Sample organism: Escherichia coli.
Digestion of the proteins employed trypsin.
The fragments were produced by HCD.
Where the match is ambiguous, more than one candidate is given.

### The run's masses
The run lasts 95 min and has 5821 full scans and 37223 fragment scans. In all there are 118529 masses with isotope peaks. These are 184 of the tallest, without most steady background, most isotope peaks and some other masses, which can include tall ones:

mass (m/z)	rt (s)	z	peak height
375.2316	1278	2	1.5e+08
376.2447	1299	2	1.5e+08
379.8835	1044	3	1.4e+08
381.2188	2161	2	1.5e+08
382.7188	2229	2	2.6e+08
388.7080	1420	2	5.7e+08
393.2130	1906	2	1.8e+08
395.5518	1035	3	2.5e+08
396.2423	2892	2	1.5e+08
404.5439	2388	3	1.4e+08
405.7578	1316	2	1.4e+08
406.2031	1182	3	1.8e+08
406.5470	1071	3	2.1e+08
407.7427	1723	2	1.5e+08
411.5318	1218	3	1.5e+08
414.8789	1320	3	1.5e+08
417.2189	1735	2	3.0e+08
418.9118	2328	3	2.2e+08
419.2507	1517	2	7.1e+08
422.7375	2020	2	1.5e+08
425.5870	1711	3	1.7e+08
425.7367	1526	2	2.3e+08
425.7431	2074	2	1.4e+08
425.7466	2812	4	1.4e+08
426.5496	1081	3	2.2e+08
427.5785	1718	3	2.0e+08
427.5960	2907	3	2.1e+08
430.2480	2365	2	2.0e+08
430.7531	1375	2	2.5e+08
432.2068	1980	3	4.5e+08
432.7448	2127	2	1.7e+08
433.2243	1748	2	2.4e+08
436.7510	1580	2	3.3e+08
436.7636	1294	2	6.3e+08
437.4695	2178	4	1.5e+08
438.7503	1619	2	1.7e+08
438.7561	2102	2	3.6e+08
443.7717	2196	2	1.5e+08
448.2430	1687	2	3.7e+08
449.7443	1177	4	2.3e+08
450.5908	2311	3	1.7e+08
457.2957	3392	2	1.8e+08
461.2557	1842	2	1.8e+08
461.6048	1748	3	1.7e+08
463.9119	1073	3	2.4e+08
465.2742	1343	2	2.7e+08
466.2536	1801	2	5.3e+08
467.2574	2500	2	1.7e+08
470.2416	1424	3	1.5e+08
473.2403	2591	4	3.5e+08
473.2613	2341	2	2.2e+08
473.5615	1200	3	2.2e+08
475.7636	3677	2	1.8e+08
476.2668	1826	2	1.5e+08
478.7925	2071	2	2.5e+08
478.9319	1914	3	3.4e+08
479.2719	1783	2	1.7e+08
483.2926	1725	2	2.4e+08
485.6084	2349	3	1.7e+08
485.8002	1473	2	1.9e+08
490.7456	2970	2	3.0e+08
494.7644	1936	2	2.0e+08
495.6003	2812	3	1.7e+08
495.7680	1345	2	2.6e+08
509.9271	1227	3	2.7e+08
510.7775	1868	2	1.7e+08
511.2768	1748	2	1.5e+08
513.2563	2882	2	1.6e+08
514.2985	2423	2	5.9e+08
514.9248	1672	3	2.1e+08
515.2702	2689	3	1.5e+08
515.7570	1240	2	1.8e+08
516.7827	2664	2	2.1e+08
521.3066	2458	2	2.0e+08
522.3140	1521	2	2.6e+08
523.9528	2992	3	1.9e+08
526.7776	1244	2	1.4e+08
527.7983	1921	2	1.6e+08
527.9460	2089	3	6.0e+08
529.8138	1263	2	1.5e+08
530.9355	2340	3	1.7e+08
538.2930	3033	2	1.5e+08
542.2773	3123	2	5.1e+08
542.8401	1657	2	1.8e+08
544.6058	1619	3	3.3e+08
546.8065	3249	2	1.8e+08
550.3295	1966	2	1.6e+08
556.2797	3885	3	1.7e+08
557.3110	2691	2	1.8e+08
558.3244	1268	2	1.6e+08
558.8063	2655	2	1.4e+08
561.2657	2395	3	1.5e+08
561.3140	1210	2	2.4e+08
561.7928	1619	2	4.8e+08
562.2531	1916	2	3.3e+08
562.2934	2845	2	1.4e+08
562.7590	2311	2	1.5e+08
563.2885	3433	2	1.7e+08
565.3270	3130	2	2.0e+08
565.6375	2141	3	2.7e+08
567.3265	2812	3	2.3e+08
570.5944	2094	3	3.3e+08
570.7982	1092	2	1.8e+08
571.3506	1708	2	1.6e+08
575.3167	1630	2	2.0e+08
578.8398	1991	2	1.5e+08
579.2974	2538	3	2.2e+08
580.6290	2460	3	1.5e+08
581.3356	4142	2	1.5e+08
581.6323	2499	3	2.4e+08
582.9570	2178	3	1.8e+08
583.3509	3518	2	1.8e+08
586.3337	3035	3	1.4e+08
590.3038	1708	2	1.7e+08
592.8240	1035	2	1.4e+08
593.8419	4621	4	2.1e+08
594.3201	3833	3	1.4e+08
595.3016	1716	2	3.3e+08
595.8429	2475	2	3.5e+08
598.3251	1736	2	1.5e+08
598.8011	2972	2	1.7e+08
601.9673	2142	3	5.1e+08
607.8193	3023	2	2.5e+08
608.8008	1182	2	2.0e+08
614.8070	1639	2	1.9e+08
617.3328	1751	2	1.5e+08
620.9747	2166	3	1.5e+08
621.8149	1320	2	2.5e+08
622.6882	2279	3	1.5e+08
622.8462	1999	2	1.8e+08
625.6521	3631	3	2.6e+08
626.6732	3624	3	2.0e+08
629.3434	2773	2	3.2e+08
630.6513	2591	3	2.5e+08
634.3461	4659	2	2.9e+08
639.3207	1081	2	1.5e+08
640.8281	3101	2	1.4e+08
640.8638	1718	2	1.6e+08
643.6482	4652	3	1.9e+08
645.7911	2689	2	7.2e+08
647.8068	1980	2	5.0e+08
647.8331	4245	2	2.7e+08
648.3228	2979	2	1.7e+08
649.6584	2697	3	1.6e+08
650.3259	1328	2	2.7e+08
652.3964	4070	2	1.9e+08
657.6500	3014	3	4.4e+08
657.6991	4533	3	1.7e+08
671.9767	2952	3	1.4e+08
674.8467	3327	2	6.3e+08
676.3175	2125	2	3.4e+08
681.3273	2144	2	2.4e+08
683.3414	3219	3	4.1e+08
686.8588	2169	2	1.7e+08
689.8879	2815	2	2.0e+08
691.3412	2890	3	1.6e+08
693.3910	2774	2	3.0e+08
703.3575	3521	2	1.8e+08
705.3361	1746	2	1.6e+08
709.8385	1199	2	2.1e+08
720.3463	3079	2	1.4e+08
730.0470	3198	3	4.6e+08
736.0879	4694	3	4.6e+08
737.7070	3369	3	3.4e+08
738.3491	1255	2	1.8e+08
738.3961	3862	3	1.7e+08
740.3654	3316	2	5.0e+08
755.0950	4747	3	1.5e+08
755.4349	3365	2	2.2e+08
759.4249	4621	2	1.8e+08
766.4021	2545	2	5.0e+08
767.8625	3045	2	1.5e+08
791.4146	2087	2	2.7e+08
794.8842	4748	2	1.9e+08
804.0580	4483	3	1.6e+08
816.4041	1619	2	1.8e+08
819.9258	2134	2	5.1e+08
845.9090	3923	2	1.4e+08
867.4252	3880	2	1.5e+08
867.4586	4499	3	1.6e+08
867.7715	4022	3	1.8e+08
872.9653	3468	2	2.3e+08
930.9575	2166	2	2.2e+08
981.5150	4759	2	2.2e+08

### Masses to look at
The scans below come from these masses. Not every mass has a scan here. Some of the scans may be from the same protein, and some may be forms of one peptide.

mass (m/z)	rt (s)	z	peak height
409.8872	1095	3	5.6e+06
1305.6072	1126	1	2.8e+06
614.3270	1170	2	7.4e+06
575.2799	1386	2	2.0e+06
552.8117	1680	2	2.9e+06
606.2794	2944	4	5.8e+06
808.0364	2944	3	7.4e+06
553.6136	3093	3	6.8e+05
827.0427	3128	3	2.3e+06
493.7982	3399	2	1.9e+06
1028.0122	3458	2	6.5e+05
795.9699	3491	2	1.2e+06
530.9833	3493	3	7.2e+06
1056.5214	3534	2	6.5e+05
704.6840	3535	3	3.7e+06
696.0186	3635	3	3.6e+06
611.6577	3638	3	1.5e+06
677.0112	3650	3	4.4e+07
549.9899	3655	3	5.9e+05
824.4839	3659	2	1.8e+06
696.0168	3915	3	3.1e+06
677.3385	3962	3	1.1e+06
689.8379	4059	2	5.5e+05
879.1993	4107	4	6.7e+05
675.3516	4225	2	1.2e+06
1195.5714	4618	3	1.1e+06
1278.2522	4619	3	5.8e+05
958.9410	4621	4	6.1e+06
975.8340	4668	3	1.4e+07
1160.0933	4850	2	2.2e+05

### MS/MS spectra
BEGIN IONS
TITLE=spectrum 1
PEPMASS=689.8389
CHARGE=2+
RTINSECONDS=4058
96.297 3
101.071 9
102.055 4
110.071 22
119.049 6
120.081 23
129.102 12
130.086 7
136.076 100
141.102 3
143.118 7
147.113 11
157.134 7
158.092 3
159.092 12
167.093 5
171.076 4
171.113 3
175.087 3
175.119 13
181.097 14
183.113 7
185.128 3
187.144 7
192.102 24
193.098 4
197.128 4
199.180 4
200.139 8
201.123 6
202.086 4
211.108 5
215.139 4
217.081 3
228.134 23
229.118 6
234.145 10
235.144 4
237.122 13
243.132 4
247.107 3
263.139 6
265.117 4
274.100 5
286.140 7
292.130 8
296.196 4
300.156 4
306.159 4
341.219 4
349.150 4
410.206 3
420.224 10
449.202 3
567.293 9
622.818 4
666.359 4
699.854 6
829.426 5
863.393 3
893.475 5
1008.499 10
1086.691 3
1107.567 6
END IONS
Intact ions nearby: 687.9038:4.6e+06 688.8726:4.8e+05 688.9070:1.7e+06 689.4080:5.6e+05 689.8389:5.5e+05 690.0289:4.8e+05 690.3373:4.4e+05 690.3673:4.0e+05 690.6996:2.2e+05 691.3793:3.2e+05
Putative IDs:
* YTDGIYVFWSK (confidence 99%)
Peak annotations:
136.076  imm Y
120.081  imm F
237.122  a2
159.092  imm W
129.102  y1-18
147.113  y1
234.145  y2
420.224  y3
567.293  y4
130.086  y1-17
286.140  internal-DGI
829.426  y6
265.117  b2
666.359  y5
410.206  internal-YVF
449.202  internal-DGIY
247.107  b2-18
Probable second peptide in the scan: INIIDTPGHVDFTIEVER [z=3] - y1 175.119, b2 228.134, b3 341.219, y7 893.475, y8 1008.499, y9 1107.567

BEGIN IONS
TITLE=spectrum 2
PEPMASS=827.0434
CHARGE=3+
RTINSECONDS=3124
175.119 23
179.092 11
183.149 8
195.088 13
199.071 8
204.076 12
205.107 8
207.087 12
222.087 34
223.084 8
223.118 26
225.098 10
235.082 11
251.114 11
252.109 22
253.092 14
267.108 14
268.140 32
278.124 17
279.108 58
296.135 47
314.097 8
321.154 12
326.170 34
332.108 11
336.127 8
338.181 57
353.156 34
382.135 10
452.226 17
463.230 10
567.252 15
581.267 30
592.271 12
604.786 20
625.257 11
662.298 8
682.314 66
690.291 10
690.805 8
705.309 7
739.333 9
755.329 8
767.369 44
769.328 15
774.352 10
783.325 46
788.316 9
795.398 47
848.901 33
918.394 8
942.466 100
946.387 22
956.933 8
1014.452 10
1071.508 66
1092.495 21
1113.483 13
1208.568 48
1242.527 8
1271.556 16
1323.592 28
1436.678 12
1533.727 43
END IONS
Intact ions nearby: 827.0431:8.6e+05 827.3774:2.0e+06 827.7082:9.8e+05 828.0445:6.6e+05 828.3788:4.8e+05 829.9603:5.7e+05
Putative IDs:
* (+57.02)-THGVDTDYPLDHEFITGGEYR (confidence 65%)
* TH(+57.02)GVDTDYPLDHEFITGGEYR (confidence 10%)
* anything else (confidence 25%)
Peak annotations (top candidate):
942.466  y8
682.314  y6
1071.508  y9
338.181  y2
1208.568  y10
795.398  y7
296.135  b2
783.325  b7
767.369  y13^2
1533.727  y13
353.156  b3
326.170  internal-PLD
848.901  y14^2
268.140  a2
581.267  y5
1323.592  y11
175.119  y1
946.387  b8
1092.495  y19^2
604.786  y10^2
278.124  b2-18
452.226  b4
1271.556  b11
567.252  b5
769.328  b13^2
267.108  internal-HE
253.092  internal-DH
195.088  internal-HG
1436.678  y12
321.154  y2-17
592.271  internal-PLDHE
332.108  internal-DTD
382.135  internal-DHE
463.230  internal-PLDH
774.352  y20^3
1014.452  y17^2
225.098  internal-DH-28
314.097  internal-DTD-18
918.394  a8
956.933  y16^2
662.298  y11^2
755.329  a7

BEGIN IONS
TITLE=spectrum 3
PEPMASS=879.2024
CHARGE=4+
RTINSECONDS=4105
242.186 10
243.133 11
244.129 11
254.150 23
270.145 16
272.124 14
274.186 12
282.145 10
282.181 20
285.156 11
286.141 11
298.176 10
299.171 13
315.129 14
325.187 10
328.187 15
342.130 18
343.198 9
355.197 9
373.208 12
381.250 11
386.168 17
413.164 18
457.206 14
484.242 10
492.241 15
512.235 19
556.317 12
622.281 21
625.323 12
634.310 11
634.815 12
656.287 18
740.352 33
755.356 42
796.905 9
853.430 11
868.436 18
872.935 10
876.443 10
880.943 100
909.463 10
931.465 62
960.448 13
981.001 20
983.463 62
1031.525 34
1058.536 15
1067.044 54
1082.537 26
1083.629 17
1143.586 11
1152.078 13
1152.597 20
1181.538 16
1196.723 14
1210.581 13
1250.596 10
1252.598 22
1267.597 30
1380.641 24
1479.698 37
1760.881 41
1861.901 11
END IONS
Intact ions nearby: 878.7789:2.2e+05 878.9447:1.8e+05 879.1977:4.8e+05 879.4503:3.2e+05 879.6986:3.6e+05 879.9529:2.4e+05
Putative IDs:
* DKPEDAVLDVQGIATVTPAIVQACTQDKQANFK (confidence 90%)
Peak annotations:
983.463  b9
755.356  b7
1267.597  b12
1082.537  b10
1152.597  y22^2
282.181  internal-PAI
512.235  internal-PEDAV
656.287  b6
342.130  internal-PED
413.164  internal-PEDA
868.436  b8
270.145  internal-TPA
1058.536  y30^3
328.187  internal-VLD
492.241  b9^2
299.171  internal-QGI
1210.581  b11
634.815  b12^2 iso1
373.208  internal-ATVT
285.156  internal-VQG
1143.586  y22-18^2
244.129  b2
381.250  internal-PAIV
286.141  internal-DAV
634.310  b12^2
1250.596  b12-17
298.176  internal-VTP
872.935  y16-17^2
355.197  internal-KPE
343.198  internal-GIAT

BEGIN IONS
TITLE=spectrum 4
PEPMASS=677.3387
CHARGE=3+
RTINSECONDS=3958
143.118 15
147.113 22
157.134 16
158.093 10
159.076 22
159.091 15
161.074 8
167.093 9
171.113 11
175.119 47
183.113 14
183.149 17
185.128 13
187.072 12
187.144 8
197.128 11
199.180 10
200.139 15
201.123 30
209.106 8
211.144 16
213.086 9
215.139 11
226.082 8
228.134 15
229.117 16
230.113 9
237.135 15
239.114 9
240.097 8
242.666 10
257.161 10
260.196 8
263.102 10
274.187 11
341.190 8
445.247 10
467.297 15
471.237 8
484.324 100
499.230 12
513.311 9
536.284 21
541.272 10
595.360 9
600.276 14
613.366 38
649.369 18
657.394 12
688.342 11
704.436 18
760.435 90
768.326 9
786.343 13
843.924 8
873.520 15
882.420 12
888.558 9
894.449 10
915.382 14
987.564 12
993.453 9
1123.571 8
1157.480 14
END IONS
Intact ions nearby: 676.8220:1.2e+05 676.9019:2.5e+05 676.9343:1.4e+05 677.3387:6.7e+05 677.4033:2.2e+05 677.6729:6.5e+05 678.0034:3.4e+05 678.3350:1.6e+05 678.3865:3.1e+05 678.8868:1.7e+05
Putative IDs:
* FDVHTN(+0.98)AEQNLFEPIVR (confidence 95%)
Peak annotations:
484.324  y4
760.435  y6
175.119  y1
613.366  y5
159.076  internal-N(+0.98)A-28
183.149  internal-PI-28
211.144  internal-PI
467.297  y4-17
237.135  internal-VH
228.134  internal-NL
873.520  y7
200.139  internal-NL-28
1157.480  b10
915.382  b8
600.276  b5
786.343  b7
187.072  internal-N(+0.98)A
499.230  b4
987.564  y8
274.187  y2
263.102  b2
257.161  y2-17
158.093  y1-17
242.666  y4^2
768.326  b7-18
595.360  y5-18
239.114  internal-HT
471.237  a4

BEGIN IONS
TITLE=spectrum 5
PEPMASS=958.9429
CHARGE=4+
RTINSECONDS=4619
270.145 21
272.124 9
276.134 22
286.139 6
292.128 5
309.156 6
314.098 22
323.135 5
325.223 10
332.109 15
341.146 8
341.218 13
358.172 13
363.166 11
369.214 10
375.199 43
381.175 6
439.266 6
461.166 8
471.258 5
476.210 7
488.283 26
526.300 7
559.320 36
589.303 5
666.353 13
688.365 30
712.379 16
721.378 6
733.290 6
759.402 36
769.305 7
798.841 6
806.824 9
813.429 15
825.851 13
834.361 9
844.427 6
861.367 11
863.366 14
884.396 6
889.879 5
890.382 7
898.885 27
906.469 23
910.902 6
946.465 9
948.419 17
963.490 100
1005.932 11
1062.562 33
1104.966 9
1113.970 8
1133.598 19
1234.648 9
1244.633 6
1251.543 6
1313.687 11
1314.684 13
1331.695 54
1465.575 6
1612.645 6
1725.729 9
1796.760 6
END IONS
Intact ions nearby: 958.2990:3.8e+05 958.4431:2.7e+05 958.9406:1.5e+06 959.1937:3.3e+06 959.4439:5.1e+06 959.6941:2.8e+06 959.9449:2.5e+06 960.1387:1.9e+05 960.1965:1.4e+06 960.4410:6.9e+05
Putative IDs:
* KPVNSWTC(+305.07)EDFLAVDESFQPTAVGFAEALNNK (confidence 85%)
* anything else (confidence 15%)
Peak annotations:
963.490  y9
1331.695  y13
375.199  y3
559.320  y5
759.402  y7
1062.562  y10
688.365  y6
898.885  b13^2
488.283  y4
906.469  y8
314.098  internal-DES-18
276.134  internal-FQ
270.145  internal-PTA
1133.598  y11
948.419  b14^2
712.379  b6
813.429  b7
332.109  internal-DES
863.366  b12^2
666.353  y13^2
1314.684  y13-18 iso1
358.172  y3-17
1005.932  b15^2
1313.687  y13-18
363.166  internal-SFQ
369.214  internal-PTAV
325.223  b3
1104.966  b17-18^2
1234.648  y12
272.124  internal-AEA
1725.729  b12
806.824  b11^2
946.465  y9-17
1113.970  b17^2
526.300  b5
890.382  b13-18^2 iso1
733.290  b10^2
1465.575  b10
721.378  y14-18^2
286.139  internal-AVD
1251.543  b19^2
1796.760  b13
1612.645  b11
439.266  b4
889.879  b13-18^2
471.258  y4-17

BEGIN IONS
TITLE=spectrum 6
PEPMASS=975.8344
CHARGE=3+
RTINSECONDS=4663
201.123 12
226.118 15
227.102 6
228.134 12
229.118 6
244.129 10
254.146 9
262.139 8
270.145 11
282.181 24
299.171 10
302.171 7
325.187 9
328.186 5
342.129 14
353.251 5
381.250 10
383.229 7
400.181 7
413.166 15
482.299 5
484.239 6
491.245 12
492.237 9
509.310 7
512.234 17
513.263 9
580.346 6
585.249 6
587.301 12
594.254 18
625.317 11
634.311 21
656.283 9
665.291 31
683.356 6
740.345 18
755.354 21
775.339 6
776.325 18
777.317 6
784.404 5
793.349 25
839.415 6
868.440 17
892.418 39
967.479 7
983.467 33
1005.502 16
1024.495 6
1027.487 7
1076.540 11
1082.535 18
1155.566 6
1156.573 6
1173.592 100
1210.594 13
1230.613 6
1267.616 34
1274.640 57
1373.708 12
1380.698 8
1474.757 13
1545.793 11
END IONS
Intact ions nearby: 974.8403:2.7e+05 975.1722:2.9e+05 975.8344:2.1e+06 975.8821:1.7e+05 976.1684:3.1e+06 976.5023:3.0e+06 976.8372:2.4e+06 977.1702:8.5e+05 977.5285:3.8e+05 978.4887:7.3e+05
Relative to scan 3, the neutral mass is about 588.30 Da lighter. The peaks in common include that scan's b7, b8, b9, b9^2, b10, b11, b12 and b12^2.
Putative IDs:
* DKPEDAVLDVQGIATVTPAIVQACTQDK (confidence 99%)
Peak annotations:
1173.592  y11
1274.640  y12
892.418  y8
1267.616  b12
983.467  b9
665.291  y6
793.349  y7
282.181  internal-PAI
755.354  b7
634.311  b12^2
594.254  y5
1082.535  b10
776.325  y7-17
868.440  b8
512.234  internal-PEDAV
1005.502  y9
413.166  internal-PEDA
226.118  b2-18
342.129  internal-PED
1210.594  b11
1474.757  y14
1373.708  y13
201.123  internal-TV
491.245  y4
587.301  y11^2
228.134  internal-VQ
270.145  internal-TPA
1076.540  y10
625.317  internal-PEDAVL
1545.793  y15
244.129  b2
381.250  internal-PAIV
299.171  internal-QGI
492.237  b9^2
656.283  b6
262.139  y2
1380.698  b13
383.229  internal-TPAI
509.310  internal-PAIVQ
302.171  internal-TVT
400.181  internal-DVQG
580.346  internal-PAIVQA
227.102  b2-17
229.118  internal-LD
775.339  y7-18
585.249  b5
1156.573  y11-17
328.186  internal-VLD

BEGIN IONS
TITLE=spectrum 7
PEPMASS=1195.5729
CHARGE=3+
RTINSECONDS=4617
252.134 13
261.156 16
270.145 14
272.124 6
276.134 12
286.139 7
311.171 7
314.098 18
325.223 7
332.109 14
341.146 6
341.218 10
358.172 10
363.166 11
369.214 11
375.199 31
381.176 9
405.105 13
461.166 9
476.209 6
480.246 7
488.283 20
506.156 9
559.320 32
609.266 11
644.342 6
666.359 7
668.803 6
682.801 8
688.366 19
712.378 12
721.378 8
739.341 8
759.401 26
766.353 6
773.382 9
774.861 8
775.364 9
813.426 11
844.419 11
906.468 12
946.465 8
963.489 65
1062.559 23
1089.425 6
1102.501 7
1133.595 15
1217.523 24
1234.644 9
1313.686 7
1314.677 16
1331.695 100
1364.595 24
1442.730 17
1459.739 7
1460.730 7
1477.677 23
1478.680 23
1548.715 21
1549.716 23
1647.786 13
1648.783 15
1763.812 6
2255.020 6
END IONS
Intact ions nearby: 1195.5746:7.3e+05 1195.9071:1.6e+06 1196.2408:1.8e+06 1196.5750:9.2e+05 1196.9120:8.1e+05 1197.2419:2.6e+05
Against scan 5, this peptide measures about 248.05 Da lighter. Shared peaks include that scan's y6, y7, y8, y9, y10, y11, y12 and y13. Moved by the same mass, divided by the ion's charge: that scan's b10 to 1217.523, b10^2 to 609.266, b11 to 1364.595, b11^2 to 682.801, b12 to 1477.677.
Putative IDs:
* KPVNSWTC(+57.02)EDFLAVDESFQPTAVGFAEALNNK (confidence 99%)
Peak annotations:
1331.695  y13
963.489  y9
559.320  y5
375.199  y3
759.401  y7
1364.595  b11
1217.523  b10
1062.559  y10
1549.716  b13 iso1
1478.680  b12 iso1
1477.677  b12
1548.715  b13
488.283  y4
688.366  y6
314.098  internal-DES-18
1442.730  y14-17
261.156  y2
1314.677  y13-17
1648.783  b14 iso1
1133.595  y11
332.109  internal-DES
270.145  internal-PTA
1647.786  b14
252.134  internal-PTA-18
405.105  internal-C(+57.02)ED
712.378  b6
906.468  y8
276.134  internal-FQ
609.266  b10^2
813.426  b7
369.214  internal-PTAV
363.166  internal-SFQ
358.172  y3-17
775.364  b13^2 iso1
506.156  internal-TC(+57.02)ED
1234.644  y12
682.801  b11^2
946.465  y9-17
774.861  b13^2
739.341  b12^2
721.378  y14-18^2
1313.686  y13-18
311.171  internal-PVN
286.139  internal-AVD
325.223  b3
1102.501  b9
766.353  b13-17^2
272.124  internal-AEA

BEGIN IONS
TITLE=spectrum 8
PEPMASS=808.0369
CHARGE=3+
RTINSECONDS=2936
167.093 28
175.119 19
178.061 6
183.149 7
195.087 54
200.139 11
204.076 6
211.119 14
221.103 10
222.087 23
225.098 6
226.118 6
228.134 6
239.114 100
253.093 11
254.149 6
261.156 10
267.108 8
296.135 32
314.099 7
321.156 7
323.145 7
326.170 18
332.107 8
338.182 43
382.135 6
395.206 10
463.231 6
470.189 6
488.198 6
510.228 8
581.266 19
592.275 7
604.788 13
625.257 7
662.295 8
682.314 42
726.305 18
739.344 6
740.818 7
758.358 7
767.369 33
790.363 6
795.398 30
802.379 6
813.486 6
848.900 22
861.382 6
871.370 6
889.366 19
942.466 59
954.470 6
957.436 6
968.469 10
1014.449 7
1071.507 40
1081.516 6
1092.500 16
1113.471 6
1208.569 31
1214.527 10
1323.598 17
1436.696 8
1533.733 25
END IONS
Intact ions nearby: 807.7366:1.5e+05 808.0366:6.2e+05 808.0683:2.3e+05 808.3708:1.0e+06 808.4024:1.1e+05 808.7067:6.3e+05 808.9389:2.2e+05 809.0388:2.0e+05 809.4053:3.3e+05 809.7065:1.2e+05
Putative IDs:
* THGVDTDYPLDHEFITGGEYR (confidence 99%)
Peak annotations:
239.114  b2
942.466  y8
195.087  internal-HG
338.182  y2
682.314  y6
1071.507  y9
767.369  y13^2
296.135  b3
1208.569  y10
795.398  y7
167.093  internal-HG-28
1533.733  y13
848.900  y14^2
889.366  b8
581.266  y5
175.119  y1
726.305  b7
326.170  internal-PLD
1323.598  y11
1092.500  y19^2
211.119  a2
604.788  y10^2
253.093  internal-DH
221.103  b2-18
1214.527  b11
395.206  b4
332.107  internal-DTD
267.108  internal-HE
662.295  y11^2
510.228  b5
314.099  internal-DTD-18
592.275  internal-PLDHE
758.358  y13-18^2
321.156  y2-17
740.818  b13^2
1014.449  y17^2
382.135  internal-DHE
225.098  internal-DH-28
463.231  internal-PLDH
739.344  internal-PLDHEF

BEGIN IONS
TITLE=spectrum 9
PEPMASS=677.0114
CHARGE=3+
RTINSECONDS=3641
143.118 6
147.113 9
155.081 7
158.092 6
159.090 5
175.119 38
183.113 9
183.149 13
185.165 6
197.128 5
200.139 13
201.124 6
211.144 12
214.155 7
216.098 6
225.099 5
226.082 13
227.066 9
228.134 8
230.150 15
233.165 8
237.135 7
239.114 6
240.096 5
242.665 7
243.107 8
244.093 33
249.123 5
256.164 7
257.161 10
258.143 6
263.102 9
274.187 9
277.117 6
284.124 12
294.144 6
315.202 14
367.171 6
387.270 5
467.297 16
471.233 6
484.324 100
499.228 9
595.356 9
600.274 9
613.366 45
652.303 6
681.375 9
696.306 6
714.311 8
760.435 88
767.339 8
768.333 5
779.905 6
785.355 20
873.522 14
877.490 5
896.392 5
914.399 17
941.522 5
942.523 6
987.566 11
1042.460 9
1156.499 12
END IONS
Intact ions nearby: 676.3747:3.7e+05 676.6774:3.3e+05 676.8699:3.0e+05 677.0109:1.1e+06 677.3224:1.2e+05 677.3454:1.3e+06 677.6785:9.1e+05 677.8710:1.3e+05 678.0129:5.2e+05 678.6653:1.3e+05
Against scan 4, this peptide measures about 0.98 Da lighter. Shared peaks include that scan's y1, y2, y4, y4^2, y5, y6, y7 and y8. Shifted by that mass: that scan's b7 to 785.355, b8 to 914.399, b10 to 1156.499.
Putative IDs:
* FDVHTNAEQNLFEPIVR (confidence 99%)
Peak annotations:
484.324  y4
760.435  y6
613.366  y5
175.119  y1
785.355  b7
914.399  b8
467.297  y4-17
873.522  y7
183.149  internal-PI-28
200.139  internal-NL-28
211.144  internal-PI
1156.499  b10
987.566  y8
257.161  y2-17
600.274  b5
1042.460  b9
499.228  b4
274.187  y2
263.102  b2
595.356  y5-18
228.134  internal-NL
243.107  internal-QN
767.339  b7-18
242.665  y4^2
237.135  internal-VH
471.233  a4
277.117  internal-FE
239.114  internal-HT
158.092  y1-17
216.098  internal-TN
696.306  b6-18
896.392  b8-18
387.270  y3
249.123  internal-FE-28
768.333  b7-17

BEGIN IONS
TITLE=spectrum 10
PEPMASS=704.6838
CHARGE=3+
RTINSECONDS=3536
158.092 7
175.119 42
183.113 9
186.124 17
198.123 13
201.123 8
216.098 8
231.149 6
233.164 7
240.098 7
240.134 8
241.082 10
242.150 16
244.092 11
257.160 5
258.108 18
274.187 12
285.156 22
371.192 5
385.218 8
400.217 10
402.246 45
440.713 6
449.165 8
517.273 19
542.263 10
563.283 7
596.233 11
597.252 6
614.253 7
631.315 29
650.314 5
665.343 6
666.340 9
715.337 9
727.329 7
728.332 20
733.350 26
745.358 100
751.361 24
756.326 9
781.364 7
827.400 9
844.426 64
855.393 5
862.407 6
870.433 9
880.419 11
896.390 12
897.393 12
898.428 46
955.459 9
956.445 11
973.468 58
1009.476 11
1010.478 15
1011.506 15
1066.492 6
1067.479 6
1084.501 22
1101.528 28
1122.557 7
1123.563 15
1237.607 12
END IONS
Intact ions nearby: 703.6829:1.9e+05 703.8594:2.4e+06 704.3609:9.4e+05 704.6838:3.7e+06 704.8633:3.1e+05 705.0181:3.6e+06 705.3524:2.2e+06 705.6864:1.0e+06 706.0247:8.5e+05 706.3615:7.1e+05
Putative IDs:
* (+57.02)-KVDYSTFLQEVNNDQVR (confidence 90%)
Peak annotations:
745.358  y6
844.426  y7
973.468  y8
898.428  b7
402.246  y3
175.119  y1
631.315  y5
1101.528  y9
733.350  b6-18
751.361  b6
1084.501  y9-17
728.332  y6-17
517.273  y4
258.108  internal-QE
186.124  b1
242.150  internal-LQ
1011.506  b8
274.187  y2
956.445  y8-17
880.419  b7-18
244.092  internal-DQ
400.217  b3
542.263  y9-18^2
870.433  a7
955.459  y8-18
827.400  y7-17
385.218  y3-17
216.098  internal-DQ-28
240.098  internal-QE-18
563.283  b4
158.092  y1-17
440.713  b7-18^2
371.192  internal-LQE
650.314  b5
257.160  y2-17

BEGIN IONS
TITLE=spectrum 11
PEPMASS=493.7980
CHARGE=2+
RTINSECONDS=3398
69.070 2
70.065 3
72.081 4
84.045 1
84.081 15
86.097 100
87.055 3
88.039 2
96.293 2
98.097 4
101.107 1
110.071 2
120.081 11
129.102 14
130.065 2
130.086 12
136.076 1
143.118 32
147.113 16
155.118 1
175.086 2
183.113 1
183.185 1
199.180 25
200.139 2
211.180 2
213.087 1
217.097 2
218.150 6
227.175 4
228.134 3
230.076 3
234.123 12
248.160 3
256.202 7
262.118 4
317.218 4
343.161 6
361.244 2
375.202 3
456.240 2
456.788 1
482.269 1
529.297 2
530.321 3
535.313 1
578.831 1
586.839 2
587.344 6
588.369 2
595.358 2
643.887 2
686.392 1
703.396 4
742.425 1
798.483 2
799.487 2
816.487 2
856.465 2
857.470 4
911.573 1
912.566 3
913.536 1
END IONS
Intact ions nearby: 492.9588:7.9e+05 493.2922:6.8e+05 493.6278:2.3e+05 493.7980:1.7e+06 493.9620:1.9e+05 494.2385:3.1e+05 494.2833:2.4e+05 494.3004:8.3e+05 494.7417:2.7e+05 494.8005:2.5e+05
Putative IDs:
* (+57.02)-LLDNLLTK (confidence 75%)
* anything else (confidence 25%)
Peak annotations:
86.097  imm L/I
143.118  a1
199.180  internal-LL-28
147.113  y1
84.081  imm K-17
129.102  y1-18
130.086  y1-17
256.202  a2
343.161  internal-LDN
227.175  internal-LL
703.396  y6
228.134  internal-NL
230.076  internal-DN
87.055  imm N
248.160  y2
200.139  internal-NL-28
361.244  y3
88.039  imm D
816.487  y7
588.369  y5
101.107  imm K

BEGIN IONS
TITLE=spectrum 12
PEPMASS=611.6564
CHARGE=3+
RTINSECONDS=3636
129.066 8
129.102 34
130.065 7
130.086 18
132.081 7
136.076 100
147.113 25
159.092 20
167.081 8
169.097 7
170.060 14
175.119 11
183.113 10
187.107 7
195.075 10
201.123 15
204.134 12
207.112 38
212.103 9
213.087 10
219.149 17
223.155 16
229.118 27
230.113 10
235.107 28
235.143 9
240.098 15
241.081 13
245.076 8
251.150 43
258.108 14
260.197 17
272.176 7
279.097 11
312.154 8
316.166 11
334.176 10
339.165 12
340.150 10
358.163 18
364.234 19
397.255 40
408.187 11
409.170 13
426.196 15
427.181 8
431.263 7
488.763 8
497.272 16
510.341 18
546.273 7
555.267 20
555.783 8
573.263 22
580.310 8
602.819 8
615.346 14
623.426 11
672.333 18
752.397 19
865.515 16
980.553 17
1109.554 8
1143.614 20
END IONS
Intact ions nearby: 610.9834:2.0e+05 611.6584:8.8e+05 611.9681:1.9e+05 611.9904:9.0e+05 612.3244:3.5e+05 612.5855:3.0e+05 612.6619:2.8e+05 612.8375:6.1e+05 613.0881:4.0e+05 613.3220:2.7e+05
Putative IDs:
* QEVSFVYDNQLLHLK (confidence 99%)
Peak annotations:
136.076  imm Y
251.150  internal-LH
397.255  y3
207.112  internal-SF-28
129.102  y1-18
235.107  internal-SF
229.118  internal-EV
147.113  y1
573.263  b5-18
1143.614  y9
364.234  internal-LLH
672.333  b6-18
130.086  y1-17
510.341  y4
980.553  y8
260.197  y2
223.155  internal-LH-28
865.515  y7
426.196  b4-18
240.098  b2-18
201.123  internal-EV-28
258.108  b2
241.081  b2-17
339.165  b3-18
279.097  internal-YD
623.426  y5
316.166  internal-VSF-18
230.113  a2
340.150  b3-17
334.176  internal-VSF
427.181  b4-17
169.097  internal-VS-18
187.107  internal-VS

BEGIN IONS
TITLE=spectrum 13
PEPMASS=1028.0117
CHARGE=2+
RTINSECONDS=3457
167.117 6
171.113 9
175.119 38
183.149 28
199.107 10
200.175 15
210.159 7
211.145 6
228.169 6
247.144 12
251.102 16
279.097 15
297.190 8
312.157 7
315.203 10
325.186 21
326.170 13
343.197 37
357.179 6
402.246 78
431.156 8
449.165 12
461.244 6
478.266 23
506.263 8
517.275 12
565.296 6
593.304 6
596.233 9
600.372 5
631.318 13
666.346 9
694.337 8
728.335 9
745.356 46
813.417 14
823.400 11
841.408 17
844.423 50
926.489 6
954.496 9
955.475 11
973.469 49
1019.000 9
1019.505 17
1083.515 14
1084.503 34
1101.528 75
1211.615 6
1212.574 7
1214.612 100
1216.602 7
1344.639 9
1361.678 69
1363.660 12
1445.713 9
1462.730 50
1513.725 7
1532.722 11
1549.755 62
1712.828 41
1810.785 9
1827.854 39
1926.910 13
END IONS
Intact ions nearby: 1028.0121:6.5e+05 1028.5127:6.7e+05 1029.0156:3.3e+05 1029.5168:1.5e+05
Compared with scan 10, the neutral mass is about 57.02 Da lighter. Recurring here: scan 10's y1, y3, y4, y5, y6, y7, y8 and y9. Shifted by that mass: that scan's b3 to 343.197, b4 to 506.263, b5 to 593.304, b6 to 694.337, b7 to 841.408.
Putative IDs:
* KVDYSTFLQEVNNDQVR (confidence 99%)
Peak annotations:
1214.612  y10
402.246  y3
1101.528  y9
1361.678  y11
1549.755  y13
1462.730  y12
844.423  y7
973.469  y8
745.356  y6
1712.828  y14
1827.854  y15
175.119  y1
343.197  b3
1084.503  y9-17
478.266  a4
325.186  b3-18
1019.505  precursor-17^2
841.408  b7
251.102  internal-YS
279.097  internal-DY
200.175  a2
1083.515  y9-18
813.417  a7
631.318  y5
1926.910  y16
326.170  b3-17
517.275  y4
955.475  y8-18
1532.722  y13-17
823.400  b7-18
315.203  a3
954.496  b8
666.346  a6
1344.639  y11-17
728.335  y6-17
1019.000  precursor-18^2
1445.713  y12-17
694.337  b6
506.263  b4
210.159  b2-18
1211.615  b10
228.169  b2
565.296  a5
593.304  b5
357.179  internal-QEV
211.145  b2-17

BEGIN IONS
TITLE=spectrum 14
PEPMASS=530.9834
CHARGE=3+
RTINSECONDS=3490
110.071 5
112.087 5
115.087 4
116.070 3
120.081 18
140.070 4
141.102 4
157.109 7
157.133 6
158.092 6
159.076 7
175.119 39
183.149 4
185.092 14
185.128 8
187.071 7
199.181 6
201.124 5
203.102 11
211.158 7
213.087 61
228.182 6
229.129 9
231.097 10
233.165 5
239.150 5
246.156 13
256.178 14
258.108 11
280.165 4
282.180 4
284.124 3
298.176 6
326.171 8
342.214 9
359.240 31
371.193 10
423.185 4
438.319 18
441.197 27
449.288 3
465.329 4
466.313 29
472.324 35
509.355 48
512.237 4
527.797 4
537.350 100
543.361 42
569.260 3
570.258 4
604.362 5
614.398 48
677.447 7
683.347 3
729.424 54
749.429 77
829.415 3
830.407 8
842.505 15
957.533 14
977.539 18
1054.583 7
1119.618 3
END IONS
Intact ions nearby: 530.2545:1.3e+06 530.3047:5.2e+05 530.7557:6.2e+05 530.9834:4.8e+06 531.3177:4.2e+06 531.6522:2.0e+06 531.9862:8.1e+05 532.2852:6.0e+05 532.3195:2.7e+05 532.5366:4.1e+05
Putative IDs:
* RVPLAPDIDAAIIAR (confidence 99%)
Peak annotations:
537.350  b5
749.429  b7
213.087  internal-PD
729.424  y7
509.355  a5
614.398  y6
543.361  y5
175.119  y1
472.324  y4
359.240  y3
466.313  b4
441.197  internal-PDID
977.539  b9
438.319  a4
120.081  b2-17^2
842.505  y8
185.092  internal-PD-28
957.533  y9
256.178  b2
246.156  y2
258.108  internal-DAA
371.193  internal-IDAA
229.129  y2-17
342.214  y3-17
326.171  internal-PDI
185.128  internal-LA
187.071  internal-DA
157.109  y1-18
159.076  internal-DA-28
1054.583  y10
157.133  internal-LA-28
228.182  a2
158.092  y1-17
239.150  b2-17
112.087  imm R-17
527.797  y10^2
512.237  internal-PDIDA
282.180  internal-PLA
1119.618  b11
284.124  internal-APD
449.288  b4-17

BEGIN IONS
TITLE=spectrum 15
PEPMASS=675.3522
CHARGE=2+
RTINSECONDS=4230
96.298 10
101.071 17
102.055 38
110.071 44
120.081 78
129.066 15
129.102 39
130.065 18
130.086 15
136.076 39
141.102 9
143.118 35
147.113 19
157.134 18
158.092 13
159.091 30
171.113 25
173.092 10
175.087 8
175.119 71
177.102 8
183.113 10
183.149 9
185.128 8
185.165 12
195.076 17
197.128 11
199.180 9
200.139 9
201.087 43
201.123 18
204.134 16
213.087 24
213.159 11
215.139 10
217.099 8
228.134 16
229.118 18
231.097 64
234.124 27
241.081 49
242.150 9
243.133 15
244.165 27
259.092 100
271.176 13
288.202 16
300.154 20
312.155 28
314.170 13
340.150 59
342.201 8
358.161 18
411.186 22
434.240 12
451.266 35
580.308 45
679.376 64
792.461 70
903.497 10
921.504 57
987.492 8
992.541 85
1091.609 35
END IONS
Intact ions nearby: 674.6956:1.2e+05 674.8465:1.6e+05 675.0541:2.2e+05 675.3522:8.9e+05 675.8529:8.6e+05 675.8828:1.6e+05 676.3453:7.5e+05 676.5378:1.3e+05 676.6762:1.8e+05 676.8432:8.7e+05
Putative IDs:
* EEVAELVEYLR (confidence 99%)
Peak annotations:
259.092  b2
992.541  y8
175.119  y1
792.461  y6
679.376  y5
231.097  a2
340.150  b3-18
921.504  y7
241.081  b2-18
580.308  y4
201.087  internal-AE
136.076  imm Y
102.055  a1
451.266  y3
1091.609  y9
143.118  internal-VA-28
171.113  internal-VA
411.186  b4-18
300.154  internal-EVA
229.118  internal-EV
358.161  b3
201.123  internal-EV-28
288.202  y2
243.133  internal-EL
271.176  y2-17
158.092  y1-17
314.170  internal-AEL
185.165  internal-LV-28
434.240  y3-17
213.159  internal-LV
215.139  internal-EL-28
173.092  internal-AE-28
903.497  y7-18
342.201  internal-ELV

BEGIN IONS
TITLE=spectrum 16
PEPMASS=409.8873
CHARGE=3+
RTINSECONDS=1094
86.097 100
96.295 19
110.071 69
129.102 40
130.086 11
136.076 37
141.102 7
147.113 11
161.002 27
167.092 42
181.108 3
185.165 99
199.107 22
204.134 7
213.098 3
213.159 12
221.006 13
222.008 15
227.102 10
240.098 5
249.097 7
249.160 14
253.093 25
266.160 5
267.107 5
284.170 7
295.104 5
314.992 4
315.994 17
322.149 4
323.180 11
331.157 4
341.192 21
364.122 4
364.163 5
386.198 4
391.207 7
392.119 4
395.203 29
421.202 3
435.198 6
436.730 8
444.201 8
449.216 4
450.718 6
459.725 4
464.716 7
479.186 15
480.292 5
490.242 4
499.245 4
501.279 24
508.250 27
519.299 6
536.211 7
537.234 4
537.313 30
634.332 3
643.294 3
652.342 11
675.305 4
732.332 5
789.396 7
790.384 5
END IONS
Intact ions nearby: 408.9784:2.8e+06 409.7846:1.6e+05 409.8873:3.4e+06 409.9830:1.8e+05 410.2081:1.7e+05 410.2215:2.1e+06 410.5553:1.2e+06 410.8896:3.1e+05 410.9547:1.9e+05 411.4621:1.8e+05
Putative IDs:
* LVPEHDPVH(+57.02)K (confidence 75%)
* anything else (confidence 25%)
Peak annotations:
86.097  imm L/I
185.165  a2
110.071  imm H
129.102  y1-18
537.313  y4
395.203  y6^2
508.250  y8^2
253.093  internal-HD
199.107  internal-PE-28
341.192  y2
479.186  internal-PEHD
213.159  b2
130.086  y1-17
147.113  y1
323.180  y2-18
652.342  y5
227.102  internal-PE
391.207  internal-PVH(+57.02)
249.097  internal-EH-18
789.396  y6
450.718  y7-18^2
519.299  y4-18
364.163  internal-PEH
267.107  internal-EH
386.198  y6-18^2
675.305  internal-PEHDPV
449.216  internal-HDPV
459.725  y7^2
499.245  y8-18^2
634.332  y5-18

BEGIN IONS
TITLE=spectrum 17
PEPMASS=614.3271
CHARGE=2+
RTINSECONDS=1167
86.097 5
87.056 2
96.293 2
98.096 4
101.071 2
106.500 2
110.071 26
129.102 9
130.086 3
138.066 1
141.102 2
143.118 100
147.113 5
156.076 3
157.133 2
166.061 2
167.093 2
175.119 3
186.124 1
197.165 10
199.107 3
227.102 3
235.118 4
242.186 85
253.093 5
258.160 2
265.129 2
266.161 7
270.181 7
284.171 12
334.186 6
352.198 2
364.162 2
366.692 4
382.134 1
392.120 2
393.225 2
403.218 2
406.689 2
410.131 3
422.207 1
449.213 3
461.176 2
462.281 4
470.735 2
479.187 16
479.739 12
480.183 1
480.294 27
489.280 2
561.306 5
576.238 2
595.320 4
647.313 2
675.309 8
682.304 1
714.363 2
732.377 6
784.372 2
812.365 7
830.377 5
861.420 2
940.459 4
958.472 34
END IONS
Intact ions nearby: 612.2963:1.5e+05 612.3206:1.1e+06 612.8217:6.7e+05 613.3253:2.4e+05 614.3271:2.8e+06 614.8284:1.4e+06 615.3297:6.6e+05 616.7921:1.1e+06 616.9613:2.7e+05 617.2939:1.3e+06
Putative IDs:
* (+57.02)-LVPEHDPVHK (confidence 70%)
* anything else (confidence 30%)
Peak annotations:
143.118  a1
242.186  a2
958.472  y8
480.294  y4
110.071  imm H
479.187  internal-PEHD
284.171  y2
479.739  y8^2
129.102  y1-18
675.309  internal-PEHDPV
266.161  y2-18
270.181  b2
732.377  y6
334.186  internal-PVH
86.097  imm L/I
253.093  internal-HD
147.113  y1
940.459  y8-18
462.281  y4-18
366.692  y6^2
595.320  y5
130.086  y1-17
449.213  internal-HDPV
199.107  internal-PE-28
227.102  internal-PE
576.238  internal-PEHDP
364.162  internal-PEH
861.420  y7
470.735  y8-18^2
714.363  y6-18
382.134  internal-EHD
422.207  y7-18^2

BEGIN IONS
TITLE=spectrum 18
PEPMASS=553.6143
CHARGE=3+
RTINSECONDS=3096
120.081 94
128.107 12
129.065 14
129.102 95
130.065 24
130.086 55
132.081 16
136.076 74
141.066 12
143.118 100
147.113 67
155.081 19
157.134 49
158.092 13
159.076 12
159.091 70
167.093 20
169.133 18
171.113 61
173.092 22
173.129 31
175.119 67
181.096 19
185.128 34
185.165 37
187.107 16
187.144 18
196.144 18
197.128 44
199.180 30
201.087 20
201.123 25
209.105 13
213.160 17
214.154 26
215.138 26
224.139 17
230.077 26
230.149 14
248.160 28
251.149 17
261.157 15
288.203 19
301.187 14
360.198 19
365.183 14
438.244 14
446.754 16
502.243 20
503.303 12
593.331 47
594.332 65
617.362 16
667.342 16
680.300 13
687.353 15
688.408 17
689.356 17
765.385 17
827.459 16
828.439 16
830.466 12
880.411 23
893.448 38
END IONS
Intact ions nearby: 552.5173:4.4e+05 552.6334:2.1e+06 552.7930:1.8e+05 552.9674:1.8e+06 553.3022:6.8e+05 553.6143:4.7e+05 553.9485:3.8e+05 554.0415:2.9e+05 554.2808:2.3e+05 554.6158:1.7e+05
Putative IDs:
* QLLTDNMDILHAM(+15.99)K (confidence 60%)
* anything else (confidence 40%)
Peak annotations:
129.102  y1-18
147.113  y1
130.086  y1-17
214.154  a2
502.243  y4
224.139  b2-18
667.342  b6-18
438.244  y4-64
230.149  y2-64
365.183  y3
301.187  y3-64

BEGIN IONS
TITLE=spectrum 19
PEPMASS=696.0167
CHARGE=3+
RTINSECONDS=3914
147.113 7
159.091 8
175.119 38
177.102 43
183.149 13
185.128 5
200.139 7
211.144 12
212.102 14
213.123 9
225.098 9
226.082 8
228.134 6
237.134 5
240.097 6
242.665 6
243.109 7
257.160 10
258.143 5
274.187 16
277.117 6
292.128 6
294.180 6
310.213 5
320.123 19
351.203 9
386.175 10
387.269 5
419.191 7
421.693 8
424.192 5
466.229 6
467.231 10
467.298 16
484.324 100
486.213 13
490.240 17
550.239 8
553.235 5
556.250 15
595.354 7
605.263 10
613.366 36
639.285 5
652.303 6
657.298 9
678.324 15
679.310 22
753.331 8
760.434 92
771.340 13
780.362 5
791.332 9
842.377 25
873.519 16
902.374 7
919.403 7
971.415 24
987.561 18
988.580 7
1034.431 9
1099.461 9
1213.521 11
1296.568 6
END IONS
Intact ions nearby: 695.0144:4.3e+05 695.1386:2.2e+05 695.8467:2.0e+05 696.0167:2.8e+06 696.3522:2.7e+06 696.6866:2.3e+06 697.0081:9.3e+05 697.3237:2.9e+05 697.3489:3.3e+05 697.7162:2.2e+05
Against scan 9, this peptide measures about 57.02 Da heavier. Shared peaks include scan 9's y2, y3, y4, y4^2, y5, y6, y7 and y8. Moved by the same mass: scan 9's b2 to 320.123, b4 to 556.250, b5 to 657.298, b7 to 842.377, b8 to 971.415.
Putative IDs:
* (+57.02)-FDVHTNAEQNLFEPIVR (confidence 70%)
* anything else (confidence 30%)
Peak annotations:
484.324  y4
760.434  y6
177.102  a1
175.119  y1
613.366  y5
842.377  b7
971.415  b8
320.123  b2
987.561  y8
467.298  y4-17
873.519  y7
274.187  y2
556.250  b4
183.149  internal-PI-28
486.213  b8^2
771.340  b6
211.144  internal-PI
1213.521  b10
257.160  y2-17
386.175  b6^2
657.298  b5
550.239  b9^2
421.693  b7^2
753.331  b6-18
243.109  internal-QN
200.139  internal-NL-28
595.354  y5-18
419.191  b3
277.117  internal-FE
242.665  y4^2
228.134  internal-NL
292.128  a2
237.134  internal-VH
310.213  internal-PIV
424.192  internal-HTNA
387.269  y3
639.285  b5-18

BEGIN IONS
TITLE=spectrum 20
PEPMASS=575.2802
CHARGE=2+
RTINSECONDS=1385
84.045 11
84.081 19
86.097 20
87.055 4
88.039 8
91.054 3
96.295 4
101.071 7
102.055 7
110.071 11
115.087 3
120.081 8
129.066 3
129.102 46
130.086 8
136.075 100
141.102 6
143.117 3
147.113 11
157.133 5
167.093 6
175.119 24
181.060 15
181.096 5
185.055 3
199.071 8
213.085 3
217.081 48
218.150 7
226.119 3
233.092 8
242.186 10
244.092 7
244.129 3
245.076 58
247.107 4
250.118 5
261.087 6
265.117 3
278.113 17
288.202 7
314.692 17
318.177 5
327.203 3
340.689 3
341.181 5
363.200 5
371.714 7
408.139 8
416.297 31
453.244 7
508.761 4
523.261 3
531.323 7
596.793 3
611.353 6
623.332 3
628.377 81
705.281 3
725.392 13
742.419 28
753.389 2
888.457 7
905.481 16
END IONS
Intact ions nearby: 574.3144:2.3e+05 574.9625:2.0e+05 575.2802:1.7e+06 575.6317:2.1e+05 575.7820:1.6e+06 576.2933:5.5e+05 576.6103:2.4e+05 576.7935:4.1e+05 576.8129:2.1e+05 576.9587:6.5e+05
Putative IDs:
* DEYNPDKLR (confidence 99%)
Peak annotations:
136.075  imm Y
628.377  y5
245.076  b2
217.081  a2
416.297  y3
742.419  y6
175.119  y1
86.097  imm L/I
84.081  imm K-17
278.113  internal-YN
314.692  y5^2
905.481  y7
725.392  y6-17
84.045  imm E-18
242.186  internal-KL
88.039  a1
408.139  b3
453.244  y7^2
371.714  y6^2
102.055  imm E
888.457  y7-17
531.323  y4
288.202  y2
611.353  y5-17
250.118  internal-YN-28
341.181  internal-PDK
363.200  y6-17^2
508.761  y8-18^2
87.055  imm N
213.085  internal-PD
244.129  internal-DK

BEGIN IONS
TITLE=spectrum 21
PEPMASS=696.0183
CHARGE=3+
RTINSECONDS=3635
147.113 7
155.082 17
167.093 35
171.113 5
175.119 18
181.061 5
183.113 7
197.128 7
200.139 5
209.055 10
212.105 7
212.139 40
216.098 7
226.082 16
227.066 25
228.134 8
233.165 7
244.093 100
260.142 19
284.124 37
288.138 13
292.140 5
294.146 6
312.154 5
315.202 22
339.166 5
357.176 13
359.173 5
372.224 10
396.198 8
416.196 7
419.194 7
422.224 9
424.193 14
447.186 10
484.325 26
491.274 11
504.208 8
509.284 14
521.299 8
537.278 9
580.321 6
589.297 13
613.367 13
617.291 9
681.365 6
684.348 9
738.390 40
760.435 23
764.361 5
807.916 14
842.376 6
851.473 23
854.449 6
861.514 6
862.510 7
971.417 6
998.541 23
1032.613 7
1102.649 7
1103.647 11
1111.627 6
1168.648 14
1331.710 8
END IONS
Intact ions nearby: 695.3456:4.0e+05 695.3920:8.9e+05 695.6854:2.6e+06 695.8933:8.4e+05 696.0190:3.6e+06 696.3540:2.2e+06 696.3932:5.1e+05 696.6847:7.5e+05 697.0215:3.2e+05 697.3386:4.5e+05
Putative IDs:
* (+57.02)-FDVHTNAEQNLFEPIVR (confidence 25%)
* FDVH(+57.02)TNAEQNLFEPIVR (confidence 5%)
* anything else (confidence 70%)
Peak annotations (top candidate):
484.325  y4
760.435  y6
175.119  y1
613.367  y5
419.194  b3
842.376  b7
971.417  b8

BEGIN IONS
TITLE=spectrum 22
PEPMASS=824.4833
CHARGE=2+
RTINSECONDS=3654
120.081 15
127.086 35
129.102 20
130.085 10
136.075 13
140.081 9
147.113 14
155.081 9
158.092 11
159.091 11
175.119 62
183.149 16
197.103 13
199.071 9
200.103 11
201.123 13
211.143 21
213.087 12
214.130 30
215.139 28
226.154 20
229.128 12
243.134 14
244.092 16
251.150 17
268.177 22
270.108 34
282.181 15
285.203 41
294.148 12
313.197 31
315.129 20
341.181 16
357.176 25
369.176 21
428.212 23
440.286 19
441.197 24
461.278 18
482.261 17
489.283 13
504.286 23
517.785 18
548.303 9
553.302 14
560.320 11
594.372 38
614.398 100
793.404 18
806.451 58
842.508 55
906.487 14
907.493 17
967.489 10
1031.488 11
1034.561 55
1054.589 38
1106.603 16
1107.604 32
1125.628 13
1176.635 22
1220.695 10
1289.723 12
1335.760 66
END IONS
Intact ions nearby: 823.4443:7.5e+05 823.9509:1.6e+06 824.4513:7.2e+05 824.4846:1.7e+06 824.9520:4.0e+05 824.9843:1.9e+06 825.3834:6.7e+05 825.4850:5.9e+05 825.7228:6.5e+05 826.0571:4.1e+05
Compared with scan 14, the neutral mass is about 57.02 Da heavier. Recurring here: scan 14's y1, y6, y8 and y10. Moved by the same mass: that scan's b2 to 313.197, b5 to 594.372, b7 to 806.451, b9 to 1034.561, b11 to 1176.635.
Putative IDs:
* (+57.02)-RVPLAPDIDAAIIAR (confidence 85%)
* anything else (confidence 15%)
Peak annotations:
614.398  y6
1335.760  y13
175.119  y1
806.451  b7
842.508  y8
1034.561  b9
285.203  a2
594.372  b5
1054.589  y10
1107.604  y11-18
313.197  b2
214.130  b1
441.197  internal-PDID
1176.635  b11
211.143  internal-PL
517.785  b9^2
183.149  internal-PL-28
282.181  internal-PLA
553.302  b10^2
1125.628  y11
1289.723  b12
213.087  internal-PD
229.128  y2-17
158.092  y1-17
1220.695  y12-18

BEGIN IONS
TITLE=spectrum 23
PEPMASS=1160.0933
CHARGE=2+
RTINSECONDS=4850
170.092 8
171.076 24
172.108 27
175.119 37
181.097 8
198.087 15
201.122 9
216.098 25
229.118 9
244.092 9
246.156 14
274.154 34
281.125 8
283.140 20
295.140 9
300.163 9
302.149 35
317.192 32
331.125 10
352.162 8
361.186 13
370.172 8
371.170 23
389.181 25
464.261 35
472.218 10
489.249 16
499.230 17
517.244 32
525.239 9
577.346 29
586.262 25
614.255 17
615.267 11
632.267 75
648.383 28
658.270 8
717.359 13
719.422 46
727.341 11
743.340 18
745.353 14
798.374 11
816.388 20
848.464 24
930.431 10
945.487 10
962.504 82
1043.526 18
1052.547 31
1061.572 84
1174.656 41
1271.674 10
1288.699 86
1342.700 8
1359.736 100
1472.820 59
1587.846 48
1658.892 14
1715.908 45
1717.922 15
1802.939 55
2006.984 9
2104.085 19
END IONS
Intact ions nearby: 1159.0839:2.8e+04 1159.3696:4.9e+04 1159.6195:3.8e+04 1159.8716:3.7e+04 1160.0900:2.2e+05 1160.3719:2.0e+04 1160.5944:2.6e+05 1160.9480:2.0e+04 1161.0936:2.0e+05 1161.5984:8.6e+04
Putative IDs:
* (+57.02)-GTPGFSGADLANLVNEAALFAAR (confidence 60%)
* anything else (confidence 40%)
Peak annotations:
1359.736  y13
1288.699  y12
1061.572  y10
962.504  y9
1472.820  y14
1802.939  y18
1587.846  y15
719.422  y7
1715.908  y17
1174.656  y11
175.119  y1
302.149  internal-PGF
464.261  y4
517.244  b5
317.192  y3
1052.547  y21^2
577.346  y5
648.383  y6
216.098  b2
389.181  internal-PGFS
586.262  b6-18
848.464  y8
2104.085  y21
499.230  b5-18
489.249  a5
198.087  b2-18
246.156  y2
1658.892  y16
331.125  internal-SGAD
945.487  y9-17
1271.674  y12-17
295.140  b3-18
244.092  internal-NE
229.118  internal-DL
201.122  internal-DL-28
300.163  y3-17
370.172  b4
1342.700  y13-17
352.162  b4-18

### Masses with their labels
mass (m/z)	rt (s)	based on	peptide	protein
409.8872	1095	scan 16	LVPEHDPVH(+57.02)K (uncertain)	ftsH, if the peptide is right
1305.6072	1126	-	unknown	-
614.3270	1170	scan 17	(+57.02)-LVPEHDPVHK (uncertain)	ftsH, if the peptide is right
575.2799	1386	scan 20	DEYNPDKLR	gyrB
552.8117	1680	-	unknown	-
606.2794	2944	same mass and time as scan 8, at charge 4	THGVDTDYPLDHEFITGGEYR	gyrB
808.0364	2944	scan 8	THGVDTDYPLDHEFITGGEYR	gyrB
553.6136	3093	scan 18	QLLTDNMDILHAM(+15.99)K (uncertain)	ftsH, if the peptide is right
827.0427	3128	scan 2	(+57.02)-THGVDTDYPLDHEFITGGEYR (uncertain)	gyrB, if the peptide is right
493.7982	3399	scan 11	(+57.02)-LLDNLLTK (uncertain)	ftsH, if the peptide is right
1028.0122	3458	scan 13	KVDYSTFLQEVNNDQVR	ftsH
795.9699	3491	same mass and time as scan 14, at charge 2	RVPLAPDIDAAIIAR	ftsH
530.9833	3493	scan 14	RVPLAPDIDAAIIAR	ftsH
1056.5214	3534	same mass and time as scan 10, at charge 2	(+57.02)-KVDYSTFLQEVNNDQVR	ftsH
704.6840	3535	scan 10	(+57.02)-KVDYSTFLQEVNNDQVR	ftsH
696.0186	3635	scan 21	(+57.02)-FDVHTNAEQNLFEPIVR (only a guess)	gyrB, if the peptide is right
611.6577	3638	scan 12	QEVSFVYDNQLLHLK	mliC
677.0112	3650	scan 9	FDVHTNAEQNLFEPIVR	gyrB
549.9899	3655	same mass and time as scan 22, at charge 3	(+57.02)-RVPLAPDIDAAIIAR	ftsH
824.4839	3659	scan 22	(+57.02)-RVPLAPDIDAAIIAR	ftsH
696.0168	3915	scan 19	(+57.02)-FDVHTNAEQNLFEPIVR (uncertain)	gyrB, if the peptide is right
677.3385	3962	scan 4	FDVHTN(+0.98)AEQNLFEPIVR	gyrB
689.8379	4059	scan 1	YTDGIYVFWSK	mliC
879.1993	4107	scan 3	DKPEDAVLDVQGIATVTPAIVQACTQDKQANFK	hdeA
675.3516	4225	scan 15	EEVAELVEYLR	ftsH
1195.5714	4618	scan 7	KPVNSWTC(+57.02)EDFLAVDESFQPTAVGFAEALNNK	hdeA
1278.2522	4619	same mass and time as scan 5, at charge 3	KPVNSWTC(+305.07)EDFLAVDESFQPTAVGFAEALNNK	hdeA
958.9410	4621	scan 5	KPVNSWTC(+305.07)EDFLAVDESFQPTAVGFAEALNNK	hdeA
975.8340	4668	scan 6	DKPEDAVLDVQGIATVTPAIVQACTQDK	hdeA
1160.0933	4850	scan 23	(+57.02)-GTPGFSGADLANLVNEAALFAAR (uncertain)	ftsH, if the peptide is right

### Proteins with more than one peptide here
- Scans 1 and 12: 2 peptides of Membrane-bound lysozyme inhibitor of C-type lysozyme (mliC, P28224). These scans cover residues 51-65 and 75-85 of its 109 residues.
- Scans 3, 5, 6 and 7: 3 peptides of Acid stress chaperone HdeA (hdeA, P0AET0). These scans cover residues 32-96 of its 110 residues.
- Scans 4, 8, 9 and 20: 3 peptides of DNA gyrase subunit B (gyrB, P0AES7). These scans cover residues 481-489, 649-665 and 668-688 of its 804 residues. Scans 2, 19 and 21 may belong here too.
- Scans 10, 13, 14, 15 and 22: 3 peptides of ATP-dependent zinc metalloprotease FtsH (ftsH, P0AAI3). These scans cover residues 31-47, 162-172 and 337-351 of its 644 residues. Scans 11, 16, 17, 18 and 23 may belong here too.